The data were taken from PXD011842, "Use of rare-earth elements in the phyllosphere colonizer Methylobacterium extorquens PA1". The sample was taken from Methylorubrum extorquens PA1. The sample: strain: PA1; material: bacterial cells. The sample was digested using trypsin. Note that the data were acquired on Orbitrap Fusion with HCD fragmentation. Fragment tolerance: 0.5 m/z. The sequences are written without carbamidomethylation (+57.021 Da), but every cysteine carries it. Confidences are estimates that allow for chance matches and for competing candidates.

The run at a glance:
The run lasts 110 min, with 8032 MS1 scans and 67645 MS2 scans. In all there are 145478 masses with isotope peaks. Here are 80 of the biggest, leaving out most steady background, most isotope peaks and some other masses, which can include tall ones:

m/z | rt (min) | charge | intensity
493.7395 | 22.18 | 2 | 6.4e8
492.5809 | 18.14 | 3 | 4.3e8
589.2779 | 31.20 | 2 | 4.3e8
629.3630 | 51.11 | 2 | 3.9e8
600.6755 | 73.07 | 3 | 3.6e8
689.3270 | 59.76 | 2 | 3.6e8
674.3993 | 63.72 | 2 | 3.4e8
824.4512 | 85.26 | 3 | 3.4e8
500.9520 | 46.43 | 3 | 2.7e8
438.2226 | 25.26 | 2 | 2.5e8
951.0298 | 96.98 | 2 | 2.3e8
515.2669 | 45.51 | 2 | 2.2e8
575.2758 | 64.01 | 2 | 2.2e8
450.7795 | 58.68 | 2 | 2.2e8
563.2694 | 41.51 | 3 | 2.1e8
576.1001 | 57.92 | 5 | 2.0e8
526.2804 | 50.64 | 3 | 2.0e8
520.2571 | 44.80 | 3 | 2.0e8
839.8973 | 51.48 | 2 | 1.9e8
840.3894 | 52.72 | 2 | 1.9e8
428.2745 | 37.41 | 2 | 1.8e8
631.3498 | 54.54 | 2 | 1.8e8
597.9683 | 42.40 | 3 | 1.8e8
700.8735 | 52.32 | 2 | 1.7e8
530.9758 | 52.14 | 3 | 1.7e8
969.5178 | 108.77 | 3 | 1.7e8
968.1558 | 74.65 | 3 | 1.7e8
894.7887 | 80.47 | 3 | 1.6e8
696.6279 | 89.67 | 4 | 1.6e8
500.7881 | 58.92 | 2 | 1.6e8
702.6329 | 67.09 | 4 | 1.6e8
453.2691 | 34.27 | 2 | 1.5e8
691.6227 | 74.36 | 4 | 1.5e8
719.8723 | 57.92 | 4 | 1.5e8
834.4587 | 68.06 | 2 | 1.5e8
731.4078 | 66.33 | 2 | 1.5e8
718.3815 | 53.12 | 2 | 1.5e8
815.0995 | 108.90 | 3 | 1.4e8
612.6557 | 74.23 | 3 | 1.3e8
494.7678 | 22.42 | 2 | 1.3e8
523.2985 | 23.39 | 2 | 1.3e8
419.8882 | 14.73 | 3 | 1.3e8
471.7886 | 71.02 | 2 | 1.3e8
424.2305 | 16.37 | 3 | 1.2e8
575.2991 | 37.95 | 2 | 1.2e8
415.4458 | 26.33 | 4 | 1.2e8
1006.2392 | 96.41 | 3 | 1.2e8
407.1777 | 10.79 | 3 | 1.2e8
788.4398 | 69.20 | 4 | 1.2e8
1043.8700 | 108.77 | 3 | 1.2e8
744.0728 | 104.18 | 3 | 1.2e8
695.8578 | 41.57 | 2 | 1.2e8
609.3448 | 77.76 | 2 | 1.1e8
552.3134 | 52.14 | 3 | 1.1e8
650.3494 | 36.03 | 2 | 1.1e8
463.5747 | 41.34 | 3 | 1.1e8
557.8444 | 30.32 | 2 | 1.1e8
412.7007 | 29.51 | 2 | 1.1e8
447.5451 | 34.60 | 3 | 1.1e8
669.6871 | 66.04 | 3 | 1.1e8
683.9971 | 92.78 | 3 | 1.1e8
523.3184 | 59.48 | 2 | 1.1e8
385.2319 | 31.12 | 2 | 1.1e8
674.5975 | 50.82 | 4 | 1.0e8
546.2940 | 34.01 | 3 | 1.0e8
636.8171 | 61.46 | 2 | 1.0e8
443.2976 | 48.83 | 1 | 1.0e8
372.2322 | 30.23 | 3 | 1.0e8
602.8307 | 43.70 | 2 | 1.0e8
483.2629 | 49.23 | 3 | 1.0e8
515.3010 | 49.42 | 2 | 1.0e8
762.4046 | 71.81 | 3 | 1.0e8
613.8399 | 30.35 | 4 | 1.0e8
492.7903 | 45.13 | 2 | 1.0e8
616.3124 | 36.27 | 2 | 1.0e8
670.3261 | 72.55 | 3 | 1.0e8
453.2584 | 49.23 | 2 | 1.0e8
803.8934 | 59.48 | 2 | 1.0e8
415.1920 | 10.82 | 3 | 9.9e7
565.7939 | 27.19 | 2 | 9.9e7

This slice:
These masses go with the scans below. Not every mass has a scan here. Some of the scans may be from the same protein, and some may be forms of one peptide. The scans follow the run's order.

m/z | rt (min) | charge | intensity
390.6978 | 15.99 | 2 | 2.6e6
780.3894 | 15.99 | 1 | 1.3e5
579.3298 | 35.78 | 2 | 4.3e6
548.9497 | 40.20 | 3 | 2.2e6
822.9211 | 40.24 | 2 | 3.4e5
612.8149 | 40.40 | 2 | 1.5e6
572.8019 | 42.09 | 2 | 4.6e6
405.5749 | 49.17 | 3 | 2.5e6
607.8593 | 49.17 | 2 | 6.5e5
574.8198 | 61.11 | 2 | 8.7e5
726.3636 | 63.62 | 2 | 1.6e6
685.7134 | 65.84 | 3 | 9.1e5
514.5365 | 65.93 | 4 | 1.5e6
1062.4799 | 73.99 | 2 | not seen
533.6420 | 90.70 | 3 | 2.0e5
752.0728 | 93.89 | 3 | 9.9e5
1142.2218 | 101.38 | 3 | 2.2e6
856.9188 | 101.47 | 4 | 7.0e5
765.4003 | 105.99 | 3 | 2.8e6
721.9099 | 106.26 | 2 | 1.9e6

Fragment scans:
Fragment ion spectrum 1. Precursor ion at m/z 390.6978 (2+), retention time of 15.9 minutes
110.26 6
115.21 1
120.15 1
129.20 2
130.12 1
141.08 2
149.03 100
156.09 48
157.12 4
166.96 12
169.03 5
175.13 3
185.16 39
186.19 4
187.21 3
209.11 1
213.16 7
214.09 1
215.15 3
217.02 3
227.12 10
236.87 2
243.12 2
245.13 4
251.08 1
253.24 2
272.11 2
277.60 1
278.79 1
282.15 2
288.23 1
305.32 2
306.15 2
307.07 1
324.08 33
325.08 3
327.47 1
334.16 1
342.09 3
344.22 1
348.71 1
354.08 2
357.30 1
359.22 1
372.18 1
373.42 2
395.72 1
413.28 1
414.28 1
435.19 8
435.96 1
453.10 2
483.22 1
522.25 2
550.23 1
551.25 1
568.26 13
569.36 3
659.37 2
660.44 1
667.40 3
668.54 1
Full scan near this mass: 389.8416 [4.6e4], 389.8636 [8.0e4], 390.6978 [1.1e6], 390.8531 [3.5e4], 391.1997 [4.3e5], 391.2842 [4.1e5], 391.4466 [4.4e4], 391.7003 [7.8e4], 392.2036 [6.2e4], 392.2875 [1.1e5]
Annotated peaks: 156.09 (y1) | 185.16 (a2) | 213.16 (b2) | 227.12 (y2) | 306.15 (y3-H2O) | 324.08 (y3) | 435.19 (y4-H2O) | 568.26 (y5) | 569.36 (y5 13C) | 667.40 (y6) | 668.54 (y6 13C)
Ranked matches:
1) IVDEPAH (confident, 99%)
Protein: Cytochrome c oxidase subunit 1 (Mchl_3586, B7KVJ8, Methylorubrum extorquens)

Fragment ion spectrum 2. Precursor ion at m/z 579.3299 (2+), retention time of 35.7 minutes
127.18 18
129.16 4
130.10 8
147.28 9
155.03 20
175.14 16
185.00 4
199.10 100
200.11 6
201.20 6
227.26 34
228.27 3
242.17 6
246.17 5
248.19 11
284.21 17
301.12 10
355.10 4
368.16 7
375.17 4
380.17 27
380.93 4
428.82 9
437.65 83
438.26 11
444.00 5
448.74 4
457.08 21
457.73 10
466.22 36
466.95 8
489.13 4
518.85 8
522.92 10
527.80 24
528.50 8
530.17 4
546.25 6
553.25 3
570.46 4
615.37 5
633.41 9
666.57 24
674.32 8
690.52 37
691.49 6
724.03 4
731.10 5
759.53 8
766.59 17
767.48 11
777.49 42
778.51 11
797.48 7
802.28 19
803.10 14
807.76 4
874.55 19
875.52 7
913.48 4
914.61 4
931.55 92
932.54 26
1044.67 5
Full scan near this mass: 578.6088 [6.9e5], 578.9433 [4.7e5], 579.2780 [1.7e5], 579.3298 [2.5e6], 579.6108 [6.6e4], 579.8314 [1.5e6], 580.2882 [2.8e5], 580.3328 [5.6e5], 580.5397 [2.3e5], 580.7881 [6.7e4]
Annotated peaks: 129.16 (y1-H2O) | 130.10 (y1-NH3) | 147.28 (y1) | 199.10 (a2) | 227.26 (b2) | 248.19 (y2) | 284.21 (b3) | 428.82 (y9-H2O²⁺) | 437.65 (y9²⁺) | 466.22 (y10²⁺) | 522.92 (y11²⁺) | 546.25 (y5) | 570.46 (precursor-H2O²⁺) | 615.37 (y6-H2O) | 633.41 (y6) | 690.52 (y7) | 691.49 (y7 13C) | 759.53 (y8-H2O) | 777.49 (y8) | 778.51 (y8 13C) | 797.48 (b9) | 874.55 (y9) | 875.52 (y9 13C) | 913.48 (y10-H2O) | 914.61 (y10-NH3) | 931.55 (y10) | 932.54 (y10 13C) | 1044.67 (y11)
Ranked matches:
1) LLGPSGSGQLTK (confident, 99%)
Protein: Putative 2-hydroxy-3-oxopropionate reductase (TK0001_3150, A0A2N9AR35, Methylorubrum extorquens)

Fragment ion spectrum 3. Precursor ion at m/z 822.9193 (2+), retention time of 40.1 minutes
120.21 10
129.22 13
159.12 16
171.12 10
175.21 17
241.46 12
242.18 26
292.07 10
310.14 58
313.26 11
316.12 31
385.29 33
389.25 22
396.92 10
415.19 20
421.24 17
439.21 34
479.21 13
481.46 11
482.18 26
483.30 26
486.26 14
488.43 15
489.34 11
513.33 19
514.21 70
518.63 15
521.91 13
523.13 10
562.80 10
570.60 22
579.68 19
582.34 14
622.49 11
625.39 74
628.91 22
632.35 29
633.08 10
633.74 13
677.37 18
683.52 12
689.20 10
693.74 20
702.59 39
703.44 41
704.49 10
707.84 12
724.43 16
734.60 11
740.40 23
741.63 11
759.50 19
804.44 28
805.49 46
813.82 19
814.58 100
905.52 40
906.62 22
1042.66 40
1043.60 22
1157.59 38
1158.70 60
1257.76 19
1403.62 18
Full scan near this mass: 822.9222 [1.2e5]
Annotated peaks: 120.21 (imm. F) | 129.22 (b2) | 175.21 (y1) | 242.18 (b3) | 389.25 (b4) | 421.24 (b8²⁺) | 488.43 (b5) | 521.91 (y10²⁺) | 628.91 (y12²⁺) | 632.35 (y6) | 702.59 (y13²⁺) | 703.44 (y7) | 704.49 (y7 13C) | 740.40 (b7) | 804.44 (y8) | 813.82 (precursor-H2O²⁺) | 905.52 (y9) | 906.62 (y9 13C) | 1042.66 (y10) | 1043.60 (y10 13C) | 1157.59 (y11) | 1403.62 (y13)
Ranked matches:
1) GAIFVDHTTASAEVAR (confident, 99%)
Protein: Putative 2-hydroxy-3-oxopropionate reductase (TK0001_3150, A0A2N9AR35, Methylorubrum extorquens)

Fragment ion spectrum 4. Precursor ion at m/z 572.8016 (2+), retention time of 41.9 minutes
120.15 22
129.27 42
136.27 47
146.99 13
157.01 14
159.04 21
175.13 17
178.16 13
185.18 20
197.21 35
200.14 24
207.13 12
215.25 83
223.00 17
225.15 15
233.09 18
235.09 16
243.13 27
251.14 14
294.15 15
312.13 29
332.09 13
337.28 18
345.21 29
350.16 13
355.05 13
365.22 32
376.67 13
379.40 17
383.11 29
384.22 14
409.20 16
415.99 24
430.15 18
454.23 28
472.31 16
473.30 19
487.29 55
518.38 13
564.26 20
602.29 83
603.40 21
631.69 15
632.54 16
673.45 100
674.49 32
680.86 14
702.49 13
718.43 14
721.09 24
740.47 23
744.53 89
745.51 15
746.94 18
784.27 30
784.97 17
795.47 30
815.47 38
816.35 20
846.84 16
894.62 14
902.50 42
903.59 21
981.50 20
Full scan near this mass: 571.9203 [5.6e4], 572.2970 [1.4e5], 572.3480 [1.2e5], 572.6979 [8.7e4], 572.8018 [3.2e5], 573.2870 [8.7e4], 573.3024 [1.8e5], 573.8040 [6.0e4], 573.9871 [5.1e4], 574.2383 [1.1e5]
Annotated peaks: 175.13 (y1) | 215.25 (a2) | 225.15 (b2-H2O) | 243.13 (b2) | 312.13 (b3-H2O) | 337.28 (y7²⁺) | 345.21 (y3) | 383.11 (b4-H2O) | 454.23 (b5-H2O) | 472.31 (b5) | 487.29 (y5) | 602.29 (y6) | 603.40 (y6 13C) | 673.45 (y7) | 674.49 (y7 13C) | 744.53 (y8) | 745.51 (y8 13C) | 815.47 (y9) | 816.35 (y9 13C) | 902.50 (y10) | 903.59 (y10 13C)
Ranked matches:
1) ELSAAADAAGLR (confident, 99%)
Protein: Putative 2-hydroxy-3-oxopropionate reductase (TK0001_3150, A0A2N9AR35, Methylorubrum extorquens)

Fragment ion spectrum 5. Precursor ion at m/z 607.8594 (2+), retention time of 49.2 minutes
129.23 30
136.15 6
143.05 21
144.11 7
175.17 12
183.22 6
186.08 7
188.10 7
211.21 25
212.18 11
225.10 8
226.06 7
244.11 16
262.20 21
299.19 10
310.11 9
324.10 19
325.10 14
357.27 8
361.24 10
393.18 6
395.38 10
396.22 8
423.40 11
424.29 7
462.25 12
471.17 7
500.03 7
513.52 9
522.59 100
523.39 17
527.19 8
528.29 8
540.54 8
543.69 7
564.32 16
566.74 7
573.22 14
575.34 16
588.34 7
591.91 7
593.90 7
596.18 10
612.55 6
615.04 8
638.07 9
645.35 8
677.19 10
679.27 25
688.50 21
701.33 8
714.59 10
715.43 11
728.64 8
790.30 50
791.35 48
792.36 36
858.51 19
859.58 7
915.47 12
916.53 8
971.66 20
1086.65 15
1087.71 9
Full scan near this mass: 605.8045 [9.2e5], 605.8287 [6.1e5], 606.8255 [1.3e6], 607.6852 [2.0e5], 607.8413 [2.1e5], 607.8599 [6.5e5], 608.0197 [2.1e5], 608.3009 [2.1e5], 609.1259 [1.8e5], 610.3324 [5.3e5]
Annotated peaks: 175.17 (y1) | 244.11 (b2) | 262.20 (y2) | 357.27 (b3) | 462.25 (y4) | 575.34 (y5) | 688.50 (y6) | 858.51 (y8) | 859.58 (y8 13C) | 971.66 (y9) | 1086.65 (y10) | 1087.71 (y10 13C)
Ranked matches:
1) KDLGILLAESR (confident, 99%)
Protein: Putative 2-hydroxy-3-oxopropionate reductase (TK0001_3150, A0A2N9AR35, Methylorubrum extorquens)

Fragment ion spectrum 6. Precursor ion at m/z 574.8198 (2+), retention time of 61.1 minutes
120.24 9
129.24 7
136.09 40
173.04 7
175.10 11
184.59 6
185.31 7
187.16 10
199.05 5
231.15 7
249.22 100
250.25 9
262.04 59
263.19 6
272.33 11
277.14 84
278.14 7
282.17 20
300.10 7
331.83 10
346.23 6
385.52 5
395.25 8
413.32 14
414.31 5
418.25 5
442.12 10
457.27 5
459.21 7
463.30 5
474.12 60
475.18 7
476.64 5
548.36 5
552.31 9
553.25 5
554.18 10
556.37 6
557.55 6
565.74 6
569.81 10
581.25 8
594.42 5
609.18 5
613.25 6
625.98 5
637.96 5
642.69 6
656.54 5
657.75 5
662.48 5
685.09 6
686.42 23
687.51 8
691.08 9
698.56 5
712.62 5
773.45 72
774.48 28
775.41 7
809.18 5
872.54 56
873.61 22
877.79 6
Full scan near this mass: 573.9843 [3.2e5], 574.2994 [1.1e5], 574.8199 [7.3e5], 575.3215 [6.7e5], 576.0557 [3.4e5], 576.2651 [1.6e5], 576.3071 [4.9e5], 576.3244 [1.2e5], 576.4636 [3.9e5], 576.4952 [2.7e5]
Annotated peaks: 136.09 (imm. Y) | 175.10 (y1) | 249.22 (a2) | 262.04 (y2) | 277.14 (b2) | 457.27 (y4-NH3) | 463.30 (b4) | 474.12 (y4) | 475.18 (y4 13C) | 548.36 (a5) | 686.42 (y6) | 687.51 (y6 13C) | 773.45 (y7) | 774.48 (y7 13C) | 872.54 (y8) | 873.61 (y8 13C)
Ranked matches:
1) LYVSLVPDSR (confident, 99%)
Protein: VOC family protein (KEC54_27120, A0AAX3WEK6, Methylorubrum extorquens)

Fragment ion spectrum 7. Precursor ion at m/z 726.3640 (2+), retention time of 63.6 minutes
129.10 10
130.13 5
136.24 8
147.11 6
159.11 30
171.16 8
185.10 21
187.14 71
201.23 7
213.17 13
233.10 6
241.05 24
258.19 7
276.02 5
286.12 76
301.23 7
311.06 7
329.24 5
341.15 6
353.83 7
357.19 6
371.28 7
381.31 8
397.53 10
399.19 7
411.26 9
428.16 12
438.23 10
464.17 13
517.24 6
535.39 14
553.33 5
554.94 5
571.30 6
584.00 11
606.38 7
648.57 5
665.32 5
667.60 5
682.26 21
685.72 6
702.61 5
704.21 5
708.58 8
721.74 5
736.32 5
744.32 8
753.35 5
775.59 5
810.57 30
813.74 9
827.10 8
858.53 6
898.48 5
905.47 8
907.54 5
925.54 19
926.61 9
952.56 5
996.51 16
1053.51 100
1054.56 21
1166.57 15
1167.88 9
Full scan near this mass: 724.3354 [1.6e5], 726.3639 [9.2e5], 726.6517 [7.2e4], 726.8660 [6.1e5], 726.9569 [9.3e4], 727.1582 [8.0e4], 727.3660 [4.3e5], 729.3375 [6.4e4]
Annotated peaks: 129.10 (y1-H2O) | 147.11 (y1) | 159.11 (a2) | 187.14 (b2) | 276.02 (y2) | 286.12 (b3) | 371.28 (a4) | 381.31 (b4-H2O) | 399.19 (b4) | 428.16 (a5) | 438.23 (b5-H2O) | 464.17 (y4) | 517.24 (y5-H2O) | 535.39 (y5) | 584.00 (y12²⁺) | 665.32 (y6-NH3) | 682.26 (y6) | 736.32 (y7-NH3) | 753.35 (y7) | 810.57 (y8) | 907.54 (y9-H2O) | 925.54 (y9) | 926.61 (y9 13C) | 996.51 (y10) | 1053.51 (y11) | 1054.56 (y11 13C) | 1166.57 (y12)
Ranked matches:
1) SVVLGADGAFAGMEK (confident, 99%)
Protein: Putative 2-hydroxy-3-oxopropionate reductase (TK0001_3150, A0A2N9AR35, Methylorubrum extorquens)

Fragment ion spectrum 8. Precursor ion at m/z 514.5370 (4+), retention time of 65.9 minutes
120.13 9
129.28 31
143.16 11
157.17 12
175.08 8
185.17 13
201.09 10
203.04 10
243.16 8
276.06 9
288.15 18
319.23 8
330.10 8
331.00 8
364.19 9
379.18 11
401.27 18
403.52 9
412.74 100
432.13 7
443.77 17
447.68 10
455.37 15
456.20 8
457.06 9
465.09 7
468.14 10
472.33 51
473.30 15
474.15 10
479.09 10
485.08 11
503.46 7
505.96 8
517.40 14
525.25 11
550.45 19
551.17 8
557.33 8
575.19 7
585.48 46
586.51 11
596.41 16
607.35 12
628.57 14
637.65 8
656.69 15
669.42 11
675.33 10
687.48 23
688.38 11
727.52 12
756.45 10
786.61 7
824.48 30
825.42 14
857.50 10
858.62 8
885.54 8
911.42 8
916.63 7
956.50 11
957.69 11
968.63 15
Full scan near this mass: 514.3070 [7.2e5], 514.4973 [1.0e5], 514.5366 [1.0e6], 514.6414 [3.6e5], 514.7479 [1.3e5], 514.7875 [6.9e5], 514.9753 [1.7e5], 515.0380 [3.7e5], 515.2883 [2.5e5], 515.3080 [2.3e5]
Annotated peaks: 120.13 (imm. F) | 129.28 (y1-H2O) | 412.74 (y8²⁺) | 479.09 (b10²⁺) | 485.08 (y10²⁺) | 517.40 (b5) | 525.25 (y5) | 550.45 (y11²⁺) | 596.41 (y6) | 628.57 (y13²⁺) | 669.42 (b7-H2O) | 687.48 (b7) | 688.38 (b7 13C) | 727.52 (y7) | 824.48 (y8) | 825.42 (y8 13C) | 857.50 (b9) | 911.42 (y9) | 968.63 (y10)
Ranked matches:
1) AKVAFLGLGVMGSPMAGHLAK (confident, 99%)
Protein: Putative 2-hydroxy-3-oxopropionate reductase (TK0001_3150, A0A2N9AR35, Methylorubrum extorquens)

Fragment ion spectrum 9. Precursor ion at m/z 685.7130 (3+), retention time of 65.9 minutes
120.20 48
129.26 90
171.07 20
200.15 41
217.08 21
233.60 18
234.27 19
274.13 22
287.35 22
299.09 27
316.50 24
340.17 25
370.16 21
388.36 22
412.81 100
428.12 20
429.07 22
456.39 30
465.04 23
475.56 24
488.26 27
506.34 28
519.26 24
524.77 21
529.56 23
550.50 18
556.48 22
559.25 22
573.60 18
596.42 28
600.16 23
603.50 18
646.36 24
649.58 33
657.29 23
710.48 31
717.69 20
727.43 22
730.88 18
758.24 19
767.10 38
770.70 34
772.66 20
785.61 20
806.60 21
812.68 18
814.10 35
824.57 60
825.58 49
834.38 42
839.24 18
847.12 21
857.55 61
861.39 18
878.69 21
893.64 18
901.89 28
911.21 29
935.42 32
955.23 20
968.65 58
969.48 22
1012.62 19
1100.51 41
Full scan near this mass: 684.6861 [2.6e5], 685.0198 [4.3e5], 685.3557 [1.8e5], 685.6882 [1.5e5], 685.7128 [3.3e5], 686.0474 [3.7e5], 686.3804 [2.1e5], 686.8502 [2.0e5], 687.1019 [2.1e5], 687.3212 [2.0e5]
Same neutral mass as scan 8, at another charge and at about the same time. Shared peaks include that scan's b9, y6, y7, y8, y8²⁺, y10 and y11²⁺.
Annotated peaks: 120.20 (imm. F) | 129.26 (y1-H2O) | 200.15 (b2) | 370.16 (b4) | 412.81 (y8²⁺) | 456.39 (y9²⁺) | 550.50 (y11²⁺) | 596.42 (y6) | 600.16 (y12²⁺) | 727.43 (y7) | 730.88 (b15²⁺) | 785.61 (b17-H2O²⁺) | 824.57 (y8) | 857.55 (b9) | 955.23 (b20²⁺) | 968.65 (y10) | 969.48 (y10 13C)
Ranked matches:
1) AKVAFLGLGVMGSPMAGHLAK (confident, 99%)
Protein: Putative 2-hydroxy-3-oxopropionate reductase (TK0001_3150, A0A2N9AR35, Methylorubrum extorquens)

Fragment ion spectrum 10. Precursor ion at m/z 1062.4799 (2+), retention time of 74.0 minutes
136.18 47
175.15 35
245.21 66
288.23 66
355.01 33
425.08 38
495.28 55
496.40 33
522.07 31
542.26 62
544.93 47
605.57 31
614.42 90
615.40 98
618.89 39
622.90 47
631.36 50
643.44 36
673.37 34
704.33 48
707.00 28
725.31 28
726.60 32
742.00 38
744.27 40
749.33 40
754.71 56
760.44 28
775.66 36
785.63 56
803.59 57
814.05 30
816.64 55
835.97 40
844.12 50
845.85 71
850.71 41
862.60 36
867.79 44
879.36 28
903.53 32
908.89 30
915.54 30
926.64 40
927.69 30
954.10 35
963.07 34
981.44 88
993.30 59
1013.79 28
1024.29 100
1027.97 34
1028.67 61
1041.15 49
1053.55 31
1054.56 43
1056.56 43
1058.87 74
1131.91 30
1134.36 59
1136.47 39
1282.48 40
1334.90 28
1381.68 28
Annotated peaks: 175.15 (y1) | 288.23 (y2) | 542.26 (b6-H2O) | 631.36 (b7) | 744.27 (b8) | 903.53 (y8) | 1053.55 (precursor-H2O²⁺) | 1134.36 (y10)
Ranked matches:
1) EAAAGCAIVFACVGNDDDLR (probable, 90%)
Protein: Putative 2-hydroxy-3-oxopropionate reductase (TK0001_3150, A0A2N9AR35, Methylorubrum extorquens)

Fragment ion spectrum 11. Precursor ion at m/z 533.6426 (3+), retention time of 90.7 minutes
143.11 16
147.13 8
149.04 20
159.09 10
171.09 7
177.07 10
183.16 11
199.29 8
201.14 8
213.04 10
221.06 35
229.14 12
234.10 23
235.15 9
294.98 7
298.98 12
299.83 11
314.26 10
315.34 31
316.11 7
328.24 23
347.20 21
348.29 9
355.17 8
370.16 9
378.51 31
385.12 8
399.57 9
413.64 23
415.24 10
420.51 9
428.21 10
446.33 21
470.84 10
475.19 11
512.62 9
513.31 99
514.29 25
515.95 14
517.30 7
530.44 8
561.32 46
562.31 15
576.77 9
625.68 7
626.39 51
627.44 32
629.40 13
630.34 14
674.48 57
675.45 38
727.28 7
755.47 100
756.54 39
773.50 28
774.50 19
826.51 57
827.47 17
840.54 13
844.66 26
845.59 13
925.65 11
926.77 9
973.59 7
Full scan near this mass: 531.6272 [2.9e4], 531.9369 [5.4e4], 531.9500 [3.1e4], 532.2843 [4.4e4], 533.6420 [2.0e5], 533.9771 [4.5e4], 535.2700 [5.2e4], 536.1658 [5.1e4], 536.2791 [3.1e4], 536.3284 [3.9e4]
Annotated peaks: 143.11 (b3²⁺) | 147.13 (y1) | 234.10 (y2) | 347.20 (y3) | 378.51 (b7²⁺) | 446.33 (y4) | 513.31 (b5) | 514.29 (b5 13C) | 561.32 (y5) | 562.31 (y5 13C) | 626.39 (b6) | 674.48 (y6) | 727.28 (b14²⁺) | 755.47 (b7) | 756.54 (b7 13C) | 773.50 (y7) | 826.51 (b8) | 827.47 (b8 13C) | 844.66 (y8) | 845.59 (y8 13C) | 925.65 (b9) | 973.59 (y9)
Ranked matches:
1) RAGLDIEAVLDVISK (confident, 99%)
Protein: Putative 2-hydroxy-3-oxopropionate reductase (TK0001_3150, A0A2N9AR35, Methylorubrum extorquens)

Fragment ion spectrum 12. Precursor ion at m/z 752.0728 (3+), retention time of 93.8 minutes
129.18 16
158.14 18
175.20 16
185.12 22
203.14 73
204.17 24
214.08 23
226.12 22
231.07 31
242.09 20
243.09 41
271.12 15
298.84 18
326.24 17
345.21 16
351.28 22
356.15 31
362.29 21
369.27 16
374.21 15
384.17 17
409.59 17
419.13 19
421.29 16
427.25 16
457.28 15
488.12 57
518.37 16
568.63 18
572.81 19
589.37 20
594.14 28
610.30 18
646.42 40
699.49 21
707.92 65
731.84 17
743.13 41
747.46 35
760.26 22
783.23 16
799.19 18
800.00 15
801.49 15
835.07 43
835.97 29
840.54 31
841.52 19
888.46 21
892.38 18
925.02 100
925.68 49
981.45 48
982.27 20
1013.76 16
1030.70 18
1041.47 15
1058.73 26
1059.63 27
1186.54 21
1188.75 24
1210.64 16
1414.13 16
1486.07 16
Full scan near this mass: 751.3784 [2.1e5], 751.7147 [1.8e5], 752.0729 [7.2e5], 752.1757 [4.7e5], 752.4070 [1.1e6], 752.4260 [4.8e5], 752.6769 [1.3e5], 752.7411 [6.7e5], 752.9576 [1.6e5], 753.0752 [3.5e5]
Annotated peaks: 129.18 (y1-H2O) | 203.14 (a2) | 231.07 (b2) | 345.21 (b3) | 351.28 (y3) | 488.12 (y4) | 594.14 (y11²⁺) | 743.13 (y15²⁺) | 801.49 (y7) | 835.07 (y17²⁺) | 888.46 (y8) | 1058.73 (y10) | 1186.54 (y11)
Ranked matches:
1) MVNQIAIAGAVQGLSEAIHFGK (confident, 99%)
Protein: Putative 2-hydroxy-3-oxopropionate reductase (TK0001_3150, A0A2N9AR35, Methylorubrum extorquens)

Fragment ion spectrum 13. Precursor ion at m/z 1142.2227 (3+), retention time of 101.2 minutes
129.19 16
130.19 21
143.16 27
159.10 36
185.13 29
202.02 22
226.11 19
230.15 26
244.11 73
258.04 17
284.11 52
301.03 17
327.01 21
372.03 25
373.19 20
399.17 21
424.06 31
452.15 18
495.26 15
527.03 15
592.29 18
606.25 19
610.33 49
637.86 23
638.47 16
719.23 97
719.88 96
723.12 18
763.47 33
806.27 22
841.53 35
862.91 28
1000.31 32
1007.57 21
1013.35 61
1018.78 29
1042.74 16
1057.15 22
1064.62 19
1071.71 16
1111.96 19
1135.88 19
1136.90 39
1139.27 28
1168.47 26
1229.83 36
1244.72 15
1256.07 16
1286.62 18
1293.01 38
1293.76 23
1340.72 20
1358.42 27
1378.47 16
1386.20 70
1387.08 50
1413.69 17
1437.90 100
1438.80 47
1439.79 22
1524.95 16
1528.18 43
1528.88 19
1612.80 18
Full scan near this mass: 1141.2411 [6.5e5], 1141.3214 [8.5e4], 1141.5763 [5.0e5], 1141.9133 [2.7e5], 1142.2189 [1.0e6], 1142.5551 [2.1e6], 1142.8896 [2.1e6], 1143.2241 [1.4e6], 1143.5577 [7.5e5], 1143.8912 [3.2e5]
Annotated peaks: 129.19 (y1-H2O) | 130.19 (y1-NH3) | 143.16 (b2) | 159.10 (imm. W) | 230.15 (a3 or y4²⁺) | 244.11 (y2) | 258.04 (b3) | 638.47 (b6-NH3) | 841.53 (b8) | 1018.78 (y27³⁺) | 1293.01 (y23²⁺) | 1340.72 (y11) | 1413.69 (b14) | 1437.90 (y12) | 1438.80 (y12 13C) | 1524.95 (y13)
Ranked matches:
1) AADNPWGEGATTLEWTLSSPPPFHQFETLPK (probable, 90%)
Protein: Cytochrome c oxidase subunit 1 (Mchl_3586, B7KVJ8, Methylorubrum extorquens)

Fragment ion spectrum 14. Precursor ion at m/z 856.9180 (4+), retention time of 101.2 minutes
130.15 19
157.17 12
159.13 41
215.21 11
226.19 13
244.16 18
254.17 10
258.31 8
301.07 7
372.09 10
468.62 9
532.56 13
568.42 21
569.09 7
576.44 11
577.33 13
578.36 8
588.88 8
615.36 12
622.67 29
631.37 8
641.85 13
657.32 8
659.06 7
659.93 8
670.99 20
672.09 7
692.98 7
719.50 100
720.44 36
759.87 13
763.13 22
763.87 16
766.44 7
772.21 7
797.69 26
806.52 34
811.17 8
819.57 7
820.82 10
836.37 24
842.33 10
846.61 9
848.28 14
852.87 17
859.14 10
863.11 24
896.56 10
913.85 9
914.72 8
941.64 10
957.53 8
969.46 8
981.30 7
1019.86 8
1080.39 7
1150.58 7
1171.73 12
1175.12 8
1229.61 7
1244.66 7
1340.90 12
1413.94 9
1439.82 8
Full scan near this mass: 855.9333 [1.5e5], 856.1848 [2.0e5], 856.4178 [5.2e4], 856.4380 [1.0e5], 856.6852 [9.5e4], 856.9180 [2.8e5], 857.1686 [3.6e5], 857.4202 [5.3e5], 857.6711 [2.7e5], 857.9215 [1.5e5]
The same neutral mass as scan 13, in a different charge state and at about the same time. The peaks in common include scan 13's b3, b14, y2 and y11.
Annotated peaks: 159.13 (imm. W) | 244.16 (y2) | 258.31 (b3) | 622.67 (y10²⁺) | 670.99 (y11²⁺) | 719.50 (y12²⁺) | 763.13 (y13²⁺) | 806.52 (y14²⁺) | 819.57 (y21³⁺) | 842.33 (b16-H2O²⁺) | 852.87 (precursor-H2O⁴⁺) | 863.11 (y15²⁺) | 913.85 (y16²⁺) | 969.46 (b10) | 1171.73 (b12) | 1340.90 (y11) | 1413.94 (b14)
Ranked matches:
1) AADNPWGEGATTLEWTLSSPPPFHQFETLPK (probable, 90%)
Protein: Cytochrome c oxidase subunit 1 (Mchl_3586, B7KVJ8, Methylorubrum extorquens)

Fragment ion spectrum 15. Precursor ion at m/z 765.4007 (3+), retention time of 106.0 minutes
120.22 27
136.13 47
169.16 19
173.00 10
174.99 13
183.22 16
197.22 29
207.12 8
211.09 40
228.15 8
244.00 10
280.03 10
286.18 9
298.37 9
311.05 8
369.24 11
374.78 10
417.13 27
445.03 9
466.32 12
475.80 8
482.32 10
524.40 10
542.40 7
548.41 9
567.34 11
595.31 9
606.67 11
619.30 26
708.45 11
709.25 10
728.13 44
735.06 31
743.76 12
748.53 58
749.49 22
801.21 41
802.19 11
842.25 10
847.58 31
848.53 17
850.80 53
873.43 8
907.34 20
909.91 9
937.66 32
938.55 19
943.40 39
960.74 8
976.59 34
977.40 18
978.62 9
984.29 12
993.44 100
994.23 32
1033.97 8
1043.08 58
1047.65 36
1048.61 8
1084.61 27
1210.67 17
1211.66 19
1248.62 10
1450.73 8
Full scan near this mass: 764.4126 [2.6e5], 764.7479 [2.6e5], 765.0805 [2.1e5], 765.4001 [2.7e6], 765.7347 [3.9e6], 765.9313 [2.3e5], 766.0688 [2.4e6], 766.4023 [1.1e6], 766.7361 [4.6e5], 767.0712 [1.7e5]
Annotated peaks: 120.22 (imm. F) | 136.13 (imm. Y) | 174.99 (y1) | 183.22 (a2) | 211.09 (b2) | 286.18 (y2-NH3) | 298.37 (b6²⁺) | 374.78 (y7²⁺) | 417.13 (y4) | 482.32 (b5) | 524.40 (y10²⁺) | 548.41 (y5) | 595.31 (b6) | 619.30 (y6) | 728.13 (y20³⁺) | 743.76 (y13²⁺) | 748.53 (y7) | 749.49 (y7 13C) | 801.21 (y14²⁺) | 847.58 (y8) | 848.53 (y8 13C) | 850.80 (y15²⁺) | 907.34 (y16²⁺) | 937.66 (b9) | 938.55 (b9 13C) | 976.59 (y9) | 977.40 (y9 13C) | 984.29 (y18-H2O²⁺) | 993.44 (y18²⁺) | 1047.65 (y10) | 1048.61 (y10 13C) | 1084.61 (b10) | 1210.67 (y11)
Ranked matches:
1) LPVTALVDQFYAEVEAMGGKR (confident, 99%)
Protein: Putative 2-hydroxy-3-oxopropionate reductase (TK0001_3150, A0A2N9AR35, Methylorubrum extorquens)

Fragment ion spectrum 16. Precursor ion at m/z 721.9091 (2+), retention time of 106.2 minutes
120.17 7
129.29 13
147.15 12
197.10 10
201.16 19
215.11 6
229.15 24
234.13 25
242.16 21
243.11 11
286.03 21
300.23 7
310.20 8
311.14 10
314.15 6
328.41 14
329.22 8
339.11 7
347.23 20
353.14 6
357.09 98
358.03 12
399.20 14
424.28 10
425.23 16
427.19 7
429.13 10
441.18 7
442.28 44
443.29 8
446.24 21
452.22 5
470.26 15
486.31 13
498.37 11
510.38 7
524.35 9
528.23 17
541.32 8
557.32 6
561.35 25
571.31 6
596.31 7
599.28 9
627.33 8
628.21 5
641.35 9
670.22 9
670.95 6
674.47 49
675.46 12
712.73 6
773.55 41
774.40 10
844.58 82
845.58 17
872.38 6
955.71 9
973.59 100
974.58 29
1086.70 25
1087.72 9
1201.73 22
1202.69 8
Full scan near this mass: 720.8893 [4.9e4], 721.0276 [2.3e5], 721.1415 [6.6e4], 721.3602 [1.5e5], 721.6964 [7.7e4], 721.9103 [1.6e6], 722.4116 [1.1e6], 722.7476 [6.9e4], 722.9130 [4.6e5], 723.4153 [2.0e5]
Against scan 11, the neutral mass is about 156.10 Da lighter. Recurring here: that scan's y2, y3, y4, y5, y6, y7, y8 and y9. Moved by the same mass: scan 11's b5 to 357.09 (b4 here), b6 to 470.26 (b5 here), b7 to 599.28 (b6 here).
Annotated peaks: 147.15 (y1) | 234.13 (y2) | 242.16 (b3) | 339.11 (b4-H2O) | 347.23 (y3) | 357.09 (b4) | 358.03 (b4 13C) | 442.28 (a5) | 446.24 (y4) | 452.22 (b5-H2O) | 470.26 (b5) | 561.35 (y5) | 571.31 (a6) | 599.28 (b6) | 674.47 (y6) | 675.46 (y6 13C) | 773.55 (y7) | 774.40 (y7 13C) | 844.58 (y8) | 845.58 (y8 13C) | 973.59 (y9) | 974.58 (y9 13C) | 1086.70 (y10) | 1087.72 (y10 13C) | 1201.73 (y11) | 1202.69 (y11 13C)
Ranked matches:
1) AGLDIEAVLDVISK (confident, 99%)
Protein: Putative 2-hydroxy-3-oxopropionate reductase (TK0001_3150, A0A2N9AR35, Methylorubrum extorquens)

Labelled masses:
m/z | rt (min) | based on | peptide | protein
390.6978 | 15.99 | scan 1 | IVDEPAH | Cytochrome c oxidase subunit 1 (B7KVJ8)
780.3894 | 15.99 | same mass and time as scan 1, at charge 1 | IVDEPAH | Cytochrome c oxidase subunit 1 (B7KVJ8)
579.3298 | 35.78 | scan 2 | LLGPSGSGQLTK | Putative 2-hydroxy-3-oxopropionate reductase (A0A2N9AR35)
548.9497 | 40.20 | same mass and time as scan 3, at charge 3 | GAIFVDHTTASAEVAR | Putative 2-hydroxy-3-oxopropionate reductase (A0A2N9AR35)
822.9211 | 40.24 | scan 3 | GAIFVDHTTASAEVAR | Putative 2-hydroxy-3-oxopropionate reductase (A0A2N9AR35)
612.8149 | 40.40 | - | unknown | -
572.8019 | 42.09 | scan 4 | ELSAAADAAGLR | Putative 2-hydroxy-3-oxopropionate reductase (A0A2N9AR35)
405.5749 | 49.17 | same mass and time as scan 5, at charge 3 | KDLGILLAESR | Putative 2-hydroxy-3-oxopropionate reductase (A0A2N9AR35)
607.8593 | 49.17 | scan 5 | KDLGILLAESR | Putative 2-hydroxy-3-oxopropionate reductase (A0A2N9AR35)
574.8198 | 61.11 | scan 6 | LYVSLVPDSR | VOC family protein (A0AAX3WEK6)
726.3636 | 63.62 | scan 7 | SVVLGADGAFAGMEK | Putative 2-hydroxy-3-oxopropionate reductase (A0A2N9AR35)
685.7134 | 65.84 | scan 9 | AKVAFLGLGVMGSPMAGHLAK | Putative 2-hydroxy-3-oxopropionate reductase (A0A2N9AR35)
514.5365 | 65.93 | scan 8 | AKVAFLGLGVMGSPMAGHLAK | Putative 2-hydroxy-3-oxopropionate reductase (A0A2N9AR35)
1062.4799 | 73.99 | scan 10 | EAAAGCAIVFACVGNDDDLR | Putative 2-hydroxy-3-oxopropionate reductase (A0A2N9AR35)
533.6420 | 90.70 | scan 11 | RAGLDIEAVLDVISK | Putative 2-hydroxy-3-oxopropionate reductase (A0A2N9AR35)
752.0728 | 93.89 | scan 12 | MVNQIAIAGAVQGLSEAIHFGK | Putative 2-hydroxy-3-oxopropionate reductase (A0A2N9AR35)
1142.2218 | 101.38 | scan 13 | AADNPWGEGATTLEWTLSSPPPFHQFETLPK | Cytochrome c oxidase subunit 1 (B7KVJ8)
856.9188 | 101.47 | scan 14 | AADNPWGEGATTLEWTLSSPPPFHQFETLPK | Cytochrome c oxidase subunit 1 (B7KVJ8)
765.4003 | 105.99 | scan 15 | LPVTALVDQFYAEVEAMGGKR | Putative 2-hydroxy-3-oxopropionate reductase (A0A2N9AR35)
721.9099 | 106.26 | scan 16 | AGLDIEAVLDVISK | Putative 2-hydroxy-3-oxopropionate reductase (A0A2N9AR35)

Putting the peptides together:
- Scans 1, 13 and 14: 2 peptides of Cytochrome c oxidase subunit 1 (Mchl_3586, B7KVJ8, Methylorubrum extorquens). These scans cover residues 505-542 of its 542 residues.
- Scans 2, 3, 4, 5, 7, 8, 9, 10, 11, 12, 15 and 16: 11 peptides of Putative 2-hydroxy-3-oxopropionate reductase (TK0001_3150, A0A2N9AR35, Methylorubrum extorquens). These scans cover residues 2-22, 54-116, 161-209, 240-250 and 256-276 of its 288 residues.